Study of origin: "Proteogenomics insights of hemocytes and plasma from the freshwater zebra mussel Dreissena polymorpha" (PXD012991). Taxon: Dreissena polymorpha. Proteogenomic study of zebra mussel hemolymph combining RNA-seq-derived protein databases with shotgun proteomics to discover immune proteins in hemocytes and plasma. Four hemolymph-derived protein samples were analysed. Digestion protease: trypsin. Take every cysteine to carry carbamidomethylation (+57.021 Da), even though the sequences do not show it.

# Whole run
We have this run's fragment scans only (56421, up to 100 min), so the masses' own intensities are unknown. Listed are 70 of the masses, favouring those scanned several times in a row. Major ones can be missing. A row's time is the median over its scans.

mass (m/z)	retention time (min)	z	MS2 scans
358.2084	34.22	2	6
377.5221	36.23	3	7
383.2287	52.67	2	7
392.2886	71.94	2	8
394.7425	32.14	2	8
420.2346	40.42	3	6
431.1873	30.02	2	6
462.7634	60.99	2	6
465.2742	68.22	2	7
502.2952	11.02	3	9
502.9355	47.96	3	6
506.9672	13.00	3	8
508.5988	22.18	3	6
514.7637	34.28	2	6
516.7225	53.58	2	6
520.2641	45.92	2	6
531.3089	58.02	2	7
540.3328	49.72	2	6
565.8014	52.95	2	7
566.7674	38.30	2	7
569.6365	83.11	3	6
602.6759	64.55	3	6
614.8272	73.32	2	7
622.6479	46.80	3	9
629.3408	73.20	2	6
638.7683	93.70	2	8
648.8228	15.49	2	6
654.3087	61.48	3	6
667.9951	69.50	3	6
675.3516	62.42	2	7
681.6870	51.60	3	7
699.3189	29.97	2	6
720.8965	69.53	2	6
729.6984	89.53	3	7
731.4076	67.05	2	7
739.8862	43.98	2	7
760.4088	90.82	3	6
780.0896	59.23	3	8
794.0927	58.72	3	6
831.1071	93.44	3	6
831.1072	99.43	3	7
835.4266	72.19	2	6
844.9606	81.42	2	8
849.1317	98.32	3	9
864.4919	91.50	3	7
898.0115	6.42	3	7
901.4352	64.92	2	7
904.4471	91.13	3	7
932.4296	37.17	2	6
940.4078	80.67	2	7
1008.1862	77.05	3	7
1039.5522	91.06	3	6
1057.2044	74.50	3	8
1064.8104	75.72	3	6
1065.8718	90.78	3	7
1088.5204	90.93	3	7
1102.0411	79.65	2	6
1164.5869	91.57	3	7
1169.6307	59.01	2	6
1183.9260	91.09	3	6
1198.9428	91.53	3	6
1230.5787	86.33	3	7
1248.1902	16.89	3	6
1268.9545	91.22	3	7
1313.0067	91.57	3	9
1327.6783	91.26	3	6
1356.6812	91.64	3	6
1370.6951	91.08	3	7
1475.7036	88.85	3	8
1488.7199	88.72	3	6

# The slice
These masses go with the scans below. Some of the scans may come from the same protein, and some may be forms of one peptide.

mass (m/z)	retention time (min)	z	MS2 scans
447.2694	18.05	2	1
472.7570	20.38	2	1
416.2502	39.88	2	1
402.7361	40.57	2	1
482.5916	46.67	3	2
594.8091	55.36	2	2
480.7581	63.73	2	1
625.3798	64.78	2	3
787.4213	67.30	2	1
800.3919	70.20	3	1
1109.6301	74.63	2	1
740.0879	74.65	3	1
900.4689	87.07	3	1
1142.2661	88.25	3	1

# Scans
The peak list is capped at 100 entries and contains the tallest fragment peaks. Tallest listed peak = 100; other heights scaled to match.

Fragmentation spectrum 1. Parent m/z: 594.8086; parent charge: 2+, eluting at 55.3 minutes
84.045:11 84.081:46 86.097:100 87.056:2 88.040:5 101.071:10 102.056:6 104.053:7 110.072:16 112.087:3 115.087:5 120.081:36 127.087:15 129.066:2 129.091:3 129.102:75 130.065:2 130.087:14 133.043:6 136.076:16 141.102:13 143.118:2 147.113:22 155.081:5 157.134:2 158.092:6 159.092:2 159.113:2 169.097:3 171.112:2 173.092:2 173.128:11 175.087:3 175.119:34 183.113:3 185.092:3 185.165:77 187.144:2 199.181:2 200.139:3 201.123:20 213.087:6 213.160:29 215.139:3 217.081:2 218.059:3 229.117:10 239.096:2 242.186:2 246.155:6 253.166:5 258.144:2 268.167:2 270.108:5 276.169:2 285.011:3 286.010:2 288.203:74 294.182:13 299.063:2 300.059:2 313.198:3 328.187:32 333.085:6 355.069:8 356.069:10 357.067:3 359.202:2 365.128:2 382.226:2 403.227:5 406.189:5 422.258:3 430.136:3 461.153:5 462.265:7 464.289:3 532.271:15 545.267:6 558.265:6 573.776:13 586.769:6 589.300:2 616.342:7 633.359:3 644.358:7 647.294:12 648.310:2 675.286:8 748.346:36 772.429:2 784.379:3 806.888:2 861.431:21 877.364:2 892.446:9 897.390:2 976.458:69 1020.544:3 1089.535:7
Peptide: VLDITDEDIR (confidence 0.99)
Source protein: Large ribosomal subunit protein uL10 (DPMN_073037, A0A9D4HDA6)
Matched peaks: imm E-H2O (84.045); imm L/I (86.097); imm D (88.040); imm E (102.056); imm R-NH3 (112.087); y1-NH3 (158.092); y1 (175.119); a2 (185.165); internal-IT-CO (187.144); internal-LD-CO (201.123); b2 (213.160); internal-IT (215.139); internal-TD (217.081); internal-LD (229.117); y2 (288.203); b3 (328.187); y3 (403.227); internal-TDED (461.153); y4 (532.271); y5 (647.294); y6 (748.346); y7 (861.431); y8 (976.458); y9 (1089.535)

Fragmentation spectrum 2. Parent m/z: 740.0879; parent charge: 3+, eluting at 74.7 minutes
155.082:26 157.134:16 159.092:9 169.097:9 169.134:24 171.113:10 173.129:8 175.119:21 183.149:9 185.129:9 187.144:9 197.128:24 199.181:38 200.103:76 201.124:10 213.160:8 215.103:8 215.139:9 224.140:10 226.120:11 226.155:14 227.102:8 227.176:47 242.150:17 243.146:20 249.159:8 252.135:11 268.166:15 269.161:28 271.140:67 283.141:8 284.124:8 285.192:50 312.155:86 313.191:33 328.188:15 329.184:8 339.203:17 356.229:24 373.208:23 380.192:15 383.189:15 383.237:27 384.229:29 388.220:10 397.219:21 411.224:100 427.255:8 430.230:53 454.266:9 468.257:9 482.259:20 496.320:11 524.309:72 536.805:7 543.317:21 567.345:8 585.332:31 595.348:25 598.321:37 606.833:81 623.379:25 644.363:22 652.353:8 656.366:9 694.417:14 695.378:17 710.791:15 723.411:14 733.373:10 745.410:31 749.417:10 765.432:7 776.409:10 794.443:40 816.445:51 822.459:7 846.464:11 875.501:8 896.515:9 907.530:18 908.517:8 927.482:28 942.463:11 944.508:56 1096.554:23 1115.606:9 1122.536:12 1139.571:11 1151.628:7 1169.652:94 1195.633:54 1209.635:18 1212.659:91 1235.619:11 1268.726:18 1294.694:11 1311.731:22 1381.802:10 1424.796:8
Peptide: AGAIAPVDVIVPK(+43.01)QATTLGPEK (confidence 0.90)
Source protein: Large ribosomal subunit protein uL10 (DPMN_073037, A0A9D4HDA6)
Matched peaks: b3 (200.103); internal-GAI (242.150); internal-APV (268.166); internal-GPE (284.124); a4 (285.192); internal-PVD (312.155); b4 (313.191); internal-DVI (328.188); a5 (356.229); y3 (373.208); b5 (384.229); internal-PK(+43.01)Q (397.219); internal-PVDV (411.224); internal-VDVI (427.255); y4 (430.230); internal-PK(+43.01)QA (468.257); internal-PVDVI (524.309); y5 (543.317); y11-NH3 2+ (598.321); y11 2+ (606.833); internal-PVDVIV (623.379); y6 (644.363); y12 2+ (656.366); b8 (695.378); y7 (745.410); b9 (794.443); y8 (816.445); b10 (907.530); y9-NH3 (927.482); y9 (944.508); y10 (1115.606); y11-NH3 (1195.633); y11 (1212.659); y12-NH3 (1294.694); y12 (1311.731); y13 (1424.796)

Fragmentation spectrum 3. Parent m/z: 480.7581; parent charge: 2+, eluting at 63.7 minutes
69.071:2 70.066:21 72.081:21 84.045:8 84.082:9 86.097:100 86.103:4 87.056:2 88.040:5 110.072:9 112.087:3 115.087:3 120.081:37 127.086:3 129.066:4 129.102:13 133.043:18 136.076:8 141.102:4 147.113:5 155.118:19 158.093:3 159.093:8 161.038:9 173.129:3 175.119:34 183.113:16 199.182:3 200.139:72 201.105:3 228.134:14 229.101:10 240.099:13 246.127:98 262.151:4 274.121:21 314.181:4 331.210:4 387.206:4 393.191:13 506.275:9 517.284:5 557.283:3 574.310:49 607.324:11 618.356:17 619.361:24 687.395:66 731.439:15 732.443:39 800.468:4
Peptide: CLLGWGVR (confidence 0.99)
Source protein: THIF-type NAD/FAD binding fold domain-containing protein (DPMN_005453, A0A9D4MPN6)
Matched peaks: imm V (72.081); imm L/I (86.097); imm R-NH3 (112.087); a1 (133.043); y1-NH3 (158.093); imm W (159.093); y1 (175.119); a2 (246.127); b2 (274.121); y3-NH3 (314.181); y3 (331.210); b3 (387.206); y4 (517.284); y5-NH3 (557.283); y5 (574.310); y6 (687.395); y7 (800.468)

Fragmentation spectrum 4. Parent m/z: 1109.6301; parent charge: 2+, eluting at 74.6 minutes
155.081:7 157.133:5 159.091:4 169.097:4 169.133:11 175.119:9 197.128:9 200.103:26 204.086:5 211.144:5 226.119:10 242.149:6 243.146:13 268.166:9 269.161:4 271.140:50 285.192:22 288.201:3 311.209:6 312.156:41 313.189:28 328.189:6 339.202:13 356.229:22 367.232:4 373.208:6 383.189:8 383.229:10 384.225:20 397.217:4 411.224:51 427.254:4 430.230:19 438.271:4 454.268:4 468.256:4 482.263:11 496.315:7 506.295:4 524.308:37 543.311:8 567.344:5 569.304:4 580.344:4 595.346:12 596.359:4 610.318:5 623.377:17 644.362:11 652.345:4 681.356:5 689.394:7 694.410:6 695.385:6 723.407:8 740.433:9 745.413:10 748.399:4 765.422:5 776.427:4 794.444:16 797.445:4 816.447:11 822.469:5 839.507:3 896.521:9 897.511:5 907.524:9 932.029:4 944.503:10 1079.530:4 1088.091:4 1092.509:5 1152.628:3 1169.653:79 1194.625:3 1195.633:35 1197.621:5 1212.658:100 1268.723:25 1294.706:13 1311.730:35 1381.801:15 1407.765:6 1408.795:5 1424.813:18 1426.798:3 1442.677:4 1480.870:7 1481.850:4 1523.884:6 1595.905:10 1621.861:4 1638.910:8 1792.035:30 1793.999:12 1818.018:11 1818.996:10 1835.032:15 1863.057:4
The same neutral mass as scan 2, at another charge and at about the same time. Recurring here: scan 2's y5, y6, y7, y8, y9, y11, y12 and y13.
Peptide: AGAIAPVDVIVPK(+43.01)QATTLGPEK (confidence 0.90)
Source protein: Large ribosomal subunit protein uL10 (DPMN_073037, A0A9D4HDA6)
Matched peaks: b3 (200.103); internal-GAI (242.149); internal-APV (268.166); a4 (285.192); internal-PVD (312.156); b4 (313.189); internal-DVI (328.189); a5 (356.229); y3 (373.208); b5 (384.225); internal-PK(+43.01)Q (397.217); internal-PVDV (411.224); internal-VDVI (427.254); y4 (430.230); internal-PK(+43.01)QA (468.256); internal-PVDVI (524.308); y5 (543.311); internal-PK(+43.01)QAT (569.304); b7 (580.344); internal-PVDVIV (623.377); y6 (644.362); y7 (745.413); b9-H2O (776.427); b9 (794.444); y8 (816.447); b10 (907.524); y9 (944.503); y11-NH3 (1195.633); y11 (1212.658); y12-NH3 (1294.706); y12 (1311.730); y13 (1424.813); y14 (1523.884); y15 (1638.910); y17-NH3 (1818.018); y17 (1835.032)

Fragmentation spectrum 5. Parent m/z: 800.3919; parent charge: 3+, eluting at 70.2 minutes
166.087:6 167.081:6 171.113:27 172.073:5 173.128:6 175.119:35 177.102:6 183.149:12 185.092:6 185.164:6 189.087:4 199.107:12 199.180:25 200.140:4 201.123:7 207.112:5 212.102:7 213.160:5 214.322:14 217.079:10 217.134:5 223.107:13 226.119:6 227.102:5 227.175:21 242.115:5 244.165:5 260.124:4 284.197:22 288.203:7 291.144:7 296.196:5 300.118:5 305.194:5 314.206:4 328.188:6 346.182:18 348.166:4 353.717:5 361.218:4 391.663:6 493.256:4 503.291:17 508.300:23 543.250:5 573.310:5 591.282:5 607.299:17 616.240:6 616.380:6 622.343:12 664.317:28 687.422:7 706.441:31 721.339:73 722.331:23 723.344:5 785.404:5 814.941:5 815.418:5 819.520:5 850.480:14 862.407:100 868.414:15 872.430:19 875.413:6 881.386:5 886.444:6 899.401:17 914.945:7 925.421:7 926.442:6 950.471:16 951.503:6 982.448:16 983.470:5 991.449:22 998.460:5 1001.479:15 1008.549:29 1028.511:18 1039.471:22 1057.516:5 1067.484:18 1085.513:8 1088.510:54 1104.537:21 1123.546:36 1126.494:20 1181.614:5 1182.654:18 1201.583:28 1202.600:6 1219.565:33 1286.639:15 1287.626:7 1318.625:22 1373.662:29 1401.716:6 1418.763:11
Peptide: TPEQCPSVVSLLSESYNPHVR (confidence 0.99)
Source protein: 26S proteasome regulatory subunit RPN2 C-terminal domain-containing protein (DPMN_138213, A0A9D4G6W6)
Matched peaks: a2 (171.113); y1 (175.119); b2 (199.107); internal-SLL-H2O (296.196); internal-SLL (314.206); y4 (508.300); b5 (616.240); y5 (622.343); y6 (785.404); y7 (872.430); b8-H2O (881.386); b8 (899.401); y8-H2O (983.470); b9 (998.460); y8 (1001.479); b10-H2O (1067.484); y9 (1088.510); y10 (1201.583); y12 (1401.716)

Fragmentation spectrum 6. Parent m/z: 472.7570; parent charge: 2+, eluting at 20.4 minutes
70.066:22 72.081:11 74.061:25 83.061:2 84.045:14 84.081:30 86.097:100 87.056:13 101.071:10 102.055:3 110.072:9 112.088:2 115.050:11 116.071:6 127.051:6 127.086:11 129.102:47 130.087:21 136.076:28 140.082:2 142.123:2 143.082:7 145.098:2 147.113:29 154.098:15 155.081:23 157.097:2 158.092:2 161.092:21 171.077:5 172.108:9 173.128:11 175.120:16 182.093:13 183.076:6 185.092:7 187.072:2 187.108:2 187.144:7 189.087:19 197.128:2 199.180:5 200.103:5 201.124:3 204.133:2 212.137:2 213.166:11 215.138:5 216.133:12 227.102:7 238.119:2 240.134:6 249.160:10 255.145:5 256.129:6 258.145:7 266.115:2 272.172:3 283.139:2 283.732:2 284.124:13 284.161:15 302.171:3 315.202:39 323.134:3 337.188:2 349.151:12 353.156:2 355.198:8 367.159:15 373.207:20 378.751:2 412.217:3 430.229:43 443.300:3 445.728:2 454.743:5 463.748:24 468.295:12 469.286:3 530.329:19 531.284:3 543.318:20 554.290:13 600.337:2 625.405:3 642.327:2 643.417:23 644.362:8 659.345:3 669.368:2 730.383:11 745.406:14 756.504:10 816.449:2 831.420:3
Compared with scan 2, the neutral mass is about 1273.74 Da lighter. Recurring here: that scan's y3, y4, y5, y6, y7 and y8.
Peptide: QATTLGPEK (confidence 0.99)
Source protein: Large ribosomal subunit protein uL10 (DPMN_073037, A0A9D4HDA6)
Matched peaks: imm P (70.066); imm T (74.061); imm E-H2O (84.045); imm K-NH3 (84.081); imm L/I (86.097); a1 (101.071); imm E (102.055); y1-H2O (129.102); y1-NH3 (130.087); y1 (147.113); a2 (172.108); b2-H2O (182.093); b2-NH3 (183.076); b2 (200.103); y2-H2O (258.145); b3-H2O (283.139); b3-NH3 (284.124); y3-H2O (355.198); y3 (373.207); y4-H2O (412.217); y4 (430.229); parent-H2O 2+ (463.748); y5 (543.318); b6-H2O (554.290); y6 (644.362); b7 (669.368); y7 (745.406); y8 (816.449)
Apparently also in the isolation window: TSLLSKPAK [z=2] - b2 (189.087); b3 (302.171); y3 (315.202); y4 (443.300); y5 (530.329); y6 (643.417)

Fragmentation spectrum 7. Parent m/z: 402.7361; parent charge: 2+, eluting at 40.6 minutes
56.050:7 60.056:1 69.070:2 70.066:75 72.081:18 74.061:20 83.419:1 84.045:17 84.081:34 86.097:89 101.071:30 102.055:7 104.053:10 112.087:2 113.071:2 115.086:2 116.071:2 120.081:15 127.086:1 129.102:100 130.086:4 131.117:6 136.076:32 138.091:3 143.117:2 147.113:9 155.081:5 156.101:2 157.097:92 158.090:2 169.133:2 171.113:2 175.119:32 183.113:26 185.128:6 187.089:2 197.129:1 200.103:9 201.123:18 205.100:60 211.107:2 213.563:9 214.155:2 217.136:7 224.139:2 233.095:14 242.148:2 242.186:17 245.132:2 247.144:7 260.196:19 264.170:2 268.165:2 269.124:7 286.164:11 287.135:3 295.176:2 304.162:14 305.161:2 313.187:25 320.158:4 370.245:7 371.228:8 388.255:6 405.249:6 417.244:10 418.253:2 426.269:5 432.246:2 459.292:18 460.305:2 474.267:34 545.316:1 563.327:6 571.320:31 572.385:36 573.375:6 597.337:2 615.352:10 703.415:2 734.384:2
Peptide: TMLAQLK (confidence 0.99)
Source protein: 26S proteasome regulatory subunit RPN2 C-terminal domain-containing protein (DPMN_138213, A0A9D4G6W6)
Matched peaks: a1 (74.061); imm Q-NH3 (84.045); imm K-NH3 (84.081); imm L/I (86.097); imm Q (101.071); imm M (104.053); y1-H2O (129.102); y1-NH3 (130.086); y1 (147.113); a2 (205.100); b2 (233.095); y2-H2O (242.186); y2 (260.196); internal-LAQ (313.187); y3-H2O (370.245); y3-NH3 (371.228); y3 (388.255); internal-LAQL (426.269); y4 (459.292); y6 (703.415)

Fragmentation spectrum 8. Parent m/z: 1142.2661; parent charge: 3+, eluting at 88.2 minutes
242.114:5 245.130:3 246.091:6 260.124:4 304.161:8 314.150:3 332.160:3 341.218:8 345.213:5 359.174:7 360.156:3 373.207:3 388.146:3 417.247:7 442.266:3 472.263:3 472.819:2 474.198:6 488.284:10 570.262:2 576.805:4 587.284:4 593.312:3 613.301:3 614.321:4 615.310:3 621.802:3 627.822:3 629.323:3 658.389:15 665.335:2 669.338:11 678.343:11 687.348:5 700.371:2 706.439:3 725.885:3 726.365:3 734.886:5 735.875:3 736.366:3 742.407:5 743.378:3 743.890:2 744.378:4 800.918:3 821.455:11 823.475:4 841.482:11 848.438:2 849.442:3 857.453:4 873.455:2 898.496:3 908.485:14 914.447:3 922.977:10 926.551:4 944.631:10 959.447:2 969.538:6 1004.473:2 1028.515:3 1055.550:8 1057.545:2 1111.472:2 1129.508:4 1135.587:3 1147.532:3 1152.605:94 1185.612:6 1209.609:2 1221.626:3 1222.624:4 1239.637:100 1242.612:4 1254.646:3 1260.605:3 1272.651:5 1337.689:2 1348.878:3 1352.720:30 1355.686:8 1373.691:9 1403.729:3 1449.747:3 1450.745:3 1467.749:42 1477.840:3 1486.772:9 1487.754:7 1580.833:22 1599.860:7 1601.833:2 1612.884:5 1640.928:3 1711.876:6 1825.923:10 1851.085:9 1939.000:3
Peptide: LINTGDKVGASESTLLNMLDISPFSYGLAIER (confidence 0.99)
Source protein: Large ribosomal subunit protein uL10 (DPMN_073037, A0A9D4HDA6)
Matched peaks: internal-ML (245.130); internal-NM (246.091); y2 (304.161); internal-SPF-H2O (314.150); internal-SPF (332.160); b3 (341.218); internal-LNM (359.174); internal-NTGD (388.146); y3 (417.247); b4 (442.266); internal-LLNM (472.263); y4 (488.284); y10 2+ (576.805); b12 2+ (593.312); b6 (614.321); b13-H2O 2+ (627.822); y6 (658.389); b14-H2O 2+ (678.343); b14 2+ (687.348); b15-H2O 2+ (734.886); b7 (742.407); b15 2+ (743.890); y7 (821.455); b8-H2O (823.475); b8 (841.482); b17 2+ (857.453); b9 (898.496); y8 (908.485); b18 2+ (922.977); b10 (969.538); b20-NH3 2+ (1028.515); y9 (1055.550); y10-NH3 (1135.587); y10 (1152.605); b12 (1185.612); y11-H2O (1221.626); y11-H2O 13C (1222.624); y11 (1239.637); b13-H2O (1254.646); b13 (1272.651); y12 (1352.720); b14-H2O (1355.686); b14 (1373.691); y13-H2O (1449.747); y13-H2O 13C (1450.745); y13 (1467.749); b15 (1486.772); y14 (1580.833); b16 (1599.860); y15 (1711.876); y16 (1825.923); y17 (1939.000)

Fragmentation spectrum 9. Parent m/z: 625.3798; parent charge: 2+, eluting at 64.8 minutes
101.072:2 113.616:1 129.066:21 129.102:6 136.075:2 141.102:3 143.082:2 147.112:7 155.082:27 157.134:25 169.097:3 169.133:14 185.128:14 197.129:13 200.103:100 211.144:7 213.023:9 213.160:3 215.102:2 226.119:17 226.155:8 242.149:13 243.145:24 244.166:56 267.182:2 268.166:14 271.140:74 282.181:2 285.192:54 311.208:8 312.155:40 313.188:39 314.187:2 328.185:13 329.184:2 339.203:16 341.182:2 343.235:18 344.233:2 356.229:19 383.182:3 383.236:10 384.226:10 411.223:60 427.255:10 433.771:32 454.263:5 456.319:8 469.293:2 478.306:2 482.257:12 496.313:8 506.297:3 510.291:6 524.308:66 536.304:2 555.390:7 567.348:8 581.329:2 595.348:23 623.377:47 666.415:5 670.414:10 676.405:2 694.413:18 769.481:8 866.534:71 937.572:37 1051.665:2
Relative to scan 2, the neutral mass is about 968.50 Da lighter. The peaks in common include scan 2's b3, b4 and b5. Moved by the same mass: scan 2's y10 to 147.112 (y1 here), y11 to 244.166 (y2 here), y12 to 343.235 (y3 here).
Peptide: AGAIAPVDVIVPK (confidence 0.99)
Source protein: Large ribosomal subunit protein uL10 (DPMN_073037, A0A9D4HDA6)
Matched peaks: a2 (101.072); b2 (129.066); y1-H2O (129.102); y1 (147.112); b3 (200.103); y2-H2O (226.155); internal-GAI (242.149); y2 (244.166); internal-APV (268.166); internal-IAP (282.181); a4 (285.192); internal-PVD (312.155); b4 (313.188); internal-DVI (328.185); y3 (343.235); a5 (356.229); b5 (384.226); internal-PVDV (411.223); internal-VDVI (427.255); y8 2+ (433.771); y4 (456.319); y9 2+ (469.293); internal-PVDVI (524.308); y5 (555.390); internal-PVDVIV (623.377); y6 (670.414); y7 (769.481); y8 (866.534); y9 (937.572)

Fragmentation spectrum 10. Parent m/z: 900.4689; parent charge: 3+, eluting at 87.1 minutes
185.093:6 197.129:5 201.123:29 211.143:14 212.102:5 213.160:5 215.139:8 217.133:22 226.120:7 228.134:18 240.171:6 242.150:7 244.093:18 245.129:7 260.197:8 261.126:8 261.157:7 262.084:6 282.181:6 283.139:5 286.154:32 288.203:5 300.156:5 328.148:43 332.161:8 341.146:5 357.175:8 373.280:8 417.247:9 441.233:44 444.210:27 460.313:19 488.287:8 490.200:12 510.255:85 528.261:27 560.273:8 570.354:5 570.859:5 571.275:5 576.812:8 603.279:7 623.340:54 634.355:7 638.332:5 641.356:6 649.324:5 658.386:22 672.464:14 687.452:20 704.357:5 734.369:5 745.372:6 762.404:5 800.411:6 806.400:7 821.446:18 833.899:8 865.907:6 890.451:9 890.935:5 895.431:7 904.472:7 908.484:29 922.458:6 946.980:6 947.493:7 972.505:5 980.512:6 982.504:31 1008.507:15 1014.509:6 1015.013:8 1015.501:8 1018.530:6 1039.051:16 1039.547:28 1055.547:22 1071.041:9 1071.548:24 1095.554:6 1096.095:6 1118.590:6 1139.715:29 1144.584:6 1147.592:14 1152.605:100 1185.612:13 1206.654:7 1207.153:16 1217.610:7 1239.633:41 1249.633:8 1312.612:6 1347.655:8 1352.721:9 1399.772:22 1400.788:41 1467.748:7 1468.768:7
Compared with scan 8, the neutral mass is about 725.39 Da lighter. The peaks in common include that scan's y7, y8, y9, y10, y10 2+, y11, y12 and y13.
Peptide: VGASESTLLNM(+15.99)LDISPFSYGLAIER (confidence 0.90)
Source protein: Large ribosomal subunit protein uL10 (DPMN_073037, A0A9D4HDA6)
Matched peaks: b3 (228.134); internal-GLA (242.150); y2-H2O (286.154); internal-SPF (332.161); y3 (417.247); b5 (444.210); y4 (488.287); internal-NM(+15.99)LD (490.200); y10 2+ (576.812); y6-NH3 (641.356); y6 (658.386); y13 2+ (734.369); b8 (745.372); y7 (821.446); y8 (908.484); b10 (972.505); y9 (1055.547); y10 (1152.605); y11 (1239.633); b13 (1347.655); y12 (1352.721); y13 (1467.748)

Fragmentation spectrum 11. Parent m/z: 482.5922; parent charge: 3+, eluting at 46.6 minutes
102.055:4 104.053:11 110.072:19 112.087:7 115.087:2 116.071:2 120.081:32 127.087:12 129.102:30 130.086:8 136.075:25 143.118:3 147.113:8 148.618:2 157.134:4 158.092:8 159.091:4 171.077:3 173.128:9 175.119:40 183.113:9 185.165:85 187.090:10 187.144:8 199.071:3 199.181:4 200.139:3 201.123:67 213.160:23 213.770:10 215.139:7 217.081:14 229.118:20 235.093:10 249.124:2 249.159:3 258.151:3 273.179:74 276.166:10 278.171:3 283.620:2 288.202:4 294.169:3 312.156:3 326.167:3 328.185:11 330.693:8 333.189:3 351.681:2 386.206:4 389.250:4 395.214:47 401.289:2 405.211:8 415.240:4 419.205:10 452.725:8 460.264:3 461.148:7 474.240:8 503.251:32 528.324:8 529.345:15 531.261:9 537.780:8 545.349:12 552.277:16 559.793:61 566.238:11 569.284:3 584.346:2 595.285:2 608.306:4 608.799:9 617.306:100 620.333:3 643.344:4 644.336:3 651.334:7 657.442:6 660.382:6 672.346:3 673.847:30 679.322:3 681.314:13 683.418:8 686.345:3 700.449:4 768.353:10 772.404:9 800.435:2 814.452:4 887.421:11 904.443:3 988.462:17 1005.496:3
Relative to scan 1, the neutral mass is about 257.15 Da heavier. Recurring here: that scan's b2, b3 and y1. Shifted by that mass: scan 1's y2 to 545.349 (y4 here), y3 to 660.382 (y5 here), y5 to 904.443 (y7 here), y6 to 1005.496 (y8 here).
Peptide: VLDITDEDIRTR (confidence 0.99)
Source protein: Large ribosomal subunit protein uL10 (DPMN_073037, A0A9D4HDA6)
Matched peaks: imm E (102.055); imm R-NH3 (112.087); y1-NH3 (158.092); y1 (175.119); a2 (185.165); internal-IT-CO (187.144); internal-TD-H2O (199.071); internal-LD-CO (201.123); b2 (213.160); internal-IT (215.139); internal-TD (217.081); internal-LD (229.118); y4 2+ (273.179); y2 (276.166); b3 (328.185); y5 2+ (330.693); y6-H2O 2+ (386.206); y6 2+ (395.214); y3-NH3 (415.240); y7 2+ (452.725); internal-TDED (461.148); y8 2+ (503.251); y4-NH3 (528.324); y4 (545.349); y9 2+ (559.793); y10-H2O 2+ (608.306); y10-NH3 2+ (608.799); y10 2+ (617.306); y5 (660.382); y11 2+ (673.847); y7-NH3 (887.421); y7 (904.443); y8-NH3 (988.462); y8 (1005.496)

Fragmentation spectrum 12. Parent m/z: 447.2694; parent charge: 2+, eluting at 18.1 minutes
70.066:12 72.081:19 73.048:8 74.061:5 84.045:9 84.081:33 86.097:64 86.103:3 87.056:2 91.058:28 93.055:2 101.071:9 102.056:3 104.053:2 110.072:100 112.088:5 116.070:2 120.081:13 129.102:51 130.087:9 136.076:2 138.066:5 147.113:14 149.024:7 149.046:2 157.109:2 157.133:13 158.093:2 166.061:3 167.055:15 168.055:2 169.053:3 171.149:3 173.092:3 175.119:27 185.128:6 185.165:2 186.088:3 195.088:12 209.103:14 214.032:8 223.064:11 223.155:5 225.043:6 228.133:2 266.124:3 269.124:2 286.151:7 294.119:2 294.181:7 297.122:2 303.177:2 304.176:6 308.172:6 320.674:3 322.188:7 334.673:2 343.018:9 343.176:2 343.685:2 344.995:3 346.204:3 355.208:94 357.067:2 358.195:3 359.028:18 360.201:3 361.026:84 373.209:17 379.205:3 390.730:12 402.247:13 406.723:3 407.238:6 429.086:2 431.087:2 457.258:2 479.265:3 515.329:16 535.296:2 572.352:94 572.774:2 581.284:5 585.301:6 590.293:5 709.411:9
Peptide: ALHGLNIR (confidence 0.95)
Source protein: NACHT domain-containing protein (DPMN_158460, A0A9D4ELE7)
Matched peaks: imm L/I (86.097); imm N (87.056); imm H (110.072); imm R-NH3 (112.088); y1-H2O (157.109); a2 (157.133); y1-NH3 (158.093); y1 (175.119); b2 (185.128); internal-HG (195.088); internal-LN (228.133); b3-H2O (304.176); internal-LHG (308.172); b3 (322.188); y6 2+ (355.208); b4 (379.205); y3 (402.247); y4 (515.329); y5 (572.352); y6 (709.411)

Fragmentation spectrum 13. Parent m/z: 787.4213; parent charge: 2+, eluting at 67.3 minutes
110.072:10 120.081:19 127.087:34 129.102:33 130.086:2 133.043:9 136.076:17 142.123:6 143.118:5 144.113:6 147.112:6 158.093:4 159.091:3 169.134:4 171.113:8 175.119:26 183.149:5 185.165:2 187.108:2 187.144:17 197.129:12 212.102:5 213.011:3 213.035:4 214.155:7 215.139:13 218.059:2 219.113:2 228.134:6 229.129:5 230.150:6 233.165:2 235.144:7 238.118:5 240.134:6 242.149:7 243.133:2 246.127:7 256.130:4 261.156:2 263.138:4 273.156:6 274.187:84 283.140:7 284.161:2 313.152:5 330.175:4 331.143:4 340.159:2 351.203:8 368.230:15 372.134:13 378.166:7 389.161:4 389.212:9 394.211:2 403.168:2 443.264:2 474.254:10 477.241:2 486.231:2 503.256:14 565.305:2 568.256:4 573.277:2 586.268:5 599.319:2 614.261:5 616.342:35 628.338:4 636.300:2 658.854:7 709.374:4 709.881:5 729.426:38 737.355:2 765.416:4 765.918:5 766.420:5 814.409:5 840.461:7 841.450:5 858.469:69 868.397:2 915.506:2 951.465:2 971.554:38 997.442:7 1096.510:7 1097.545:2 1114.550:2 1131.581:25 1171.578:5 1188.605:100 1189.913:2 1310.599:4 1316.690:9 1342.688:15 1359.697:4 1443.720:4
Peptide: ITK(+43.01)GCIEILNDVR (confidence 0.90)
Source protein: Large ribosomal subunit protein uL10 (DPMN_073037, A0A9D4HDA6)
Matched peaks: imm C(cam) (133.043); y1-NH3 (158.093); y1 (175.119); a2 (187.144); b2-H2O (197.129); b2 (215.139); internal-GC (218.059); internal-LN (228.134); internal-K(+43.01)G (229.129); internal-IE (243.133); internal-TK(+43.01) (273.156); y2 (274.187); internal-TK(+43.01)G (330.175); internal-GCI (331.143); b3-H2O (368.230); internal-K(+43.01)GC (389.161); y3 (389.212); internal-CIE (403.168); b4 (443.264); y4-NH3 (486.231); y4 (503.256); b5-NH3 (586.268); y5-NH3 (599.319); y5 (616.342); y6 (729.426); y7-H2O (840.461); y7-NH3 (841.450); y7 (858.469); y8 (971.554); y9-NH3 (1114.550); y9 (1131.581); y10-NH3 (1171.578); y10 (1188.605); y11-NH3 (1342.688); y11 (1359.697); y12-NH3 (1443.720)

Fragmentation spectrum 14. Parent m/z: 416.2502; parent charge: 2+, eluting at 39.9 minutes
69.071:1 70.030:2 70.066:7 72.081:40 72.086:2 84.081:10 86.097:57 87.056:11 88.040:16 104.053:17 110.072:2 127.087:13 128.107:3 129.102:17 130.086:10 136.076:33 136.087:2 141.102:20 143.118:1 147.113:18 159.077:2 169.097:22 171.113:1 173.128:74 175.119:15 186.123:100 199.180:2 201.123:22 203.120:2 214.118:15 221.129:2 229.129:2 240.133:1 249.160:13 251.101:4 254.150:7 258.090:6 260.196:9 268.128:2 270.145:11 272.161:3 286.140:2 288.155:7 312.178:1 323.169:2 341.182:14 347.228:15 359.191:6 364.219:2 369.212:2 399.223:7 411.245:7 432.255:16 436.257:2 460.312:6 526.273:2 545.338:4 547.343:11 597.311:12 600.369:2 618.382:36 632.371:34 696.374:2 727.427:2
Peptide: NVASLSLK (confidence 0.95)
Source protein: Large ribosomal subunit protein uL10 (DPMN_073037, A0A9D4HDA6)
Matched peaks: imm V (72.081); imm K-NH3 (84.081); imm L/I (86.097); a1 (87.056); y1-H2O (129.102); y1-NH3 (130.086); internal-VA-CO (143.118); y1 (147.113); internal-AS (159.077); internal-VA (171.113); internal-SL-CO (173.128); a2 (186.123); internal-SL (201.123); b2 (214.118); internal-ASL-H2O (254.150); y2 (260.196); b3-NH3 (268.128); internal-SLS-H2O (270.145); internal-ASL (272.161); internal-SLS (288.155); y3 (347.228); internal-ASLS (359.191); y4 (460.312); y5 (547.343); y6-H2O (600.369); y6 (618.382)

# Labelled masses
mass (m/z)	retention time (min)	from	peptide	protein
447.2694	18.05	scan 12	ALHGLNIR	NACHT domain-containing protein (A0A9D4ELE7)
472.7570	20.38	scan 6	QATTLGPEK	Large ribosomal subunit protein uL10 (A0A9D4HDA6)
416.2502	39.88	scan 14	NVASLSLK	Large ribosomal subunit protein uL10 (A0A9D4HDA6)
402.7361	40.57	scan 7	TMLAQLK	26S proteasome regulatory subunit RPN2 C-terminal domain-containing protein (A0A9D4G6W6)
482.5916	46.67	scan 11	VLDITDEDIRTR	Large ribosomal subunit protein uL10 (A0A9D4HDA6)
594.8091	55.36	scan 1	VLDITDEDIR	Large ribosomal subunit protein uL10 (A0A9D4HDA6)
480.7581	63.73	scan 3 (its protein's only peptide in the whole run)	CLLGWGVR	THIF-type NAD/FAD binding fold domain-containing protein (A0A9D4MPN6) (rests on one peptide)
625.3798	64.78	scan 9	AGAIAPVDVIVPK	Large ribosomal subunit protein uL10 (A0A9D4HDA6)
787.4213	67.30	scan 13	ITK(+43.01)GCIEILNDVR	Large ribosomal subunit protein uL10 (A0A9D4HDA6)
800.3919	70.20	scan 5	TPEQCPSVVSLLSESYNPHVR	26S proteasome regulatory subunit RPN2 C-terminal domain-containing protein (A0A9D4G6W6)
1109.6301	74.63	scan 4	AGAIAPVDVIVPK(+43.01)QATTLGPEK	Large ribosomal subunit protein uL10 (A0A9D4HDA6)
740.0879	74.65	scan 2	AGAIAPVDVIVPK(+43.01)QATTLGPEK	Large ribosomal subunit protein uL10 (A0A9D4HDA6)
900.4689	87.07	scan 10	VGASESTLLNM(+15.99)LDISPFSYGLAIER	Large ribosomal subunit protein uL10 (A0A9D4HDA6)
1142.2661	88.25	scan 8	LINTGDKVGASESTLLNMLDISPFSYGLAIER	Large ribosomal subunit protein uL10 (A0A9D4HDA6)

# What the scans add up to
- Scans 1, 2, 4, 6, 8, 9, 10, 11, 13 and 14: 9 peptides of Large ribosomal subunit protein uL10 (DPMN_073037, A0A9D4HDA6). These scans cover residues 26-47, 60-104, 116-127 and 134-141 of its 183 residues.
- Scans 5 and 7: 2 peptides of 26S proteasome regulatory subunit RPN2 C-terminal domain-containing protein (DPMN_138213, A0A9D4G6W6). These scans cover residues 31-51 and 312-318 of its 382 residues.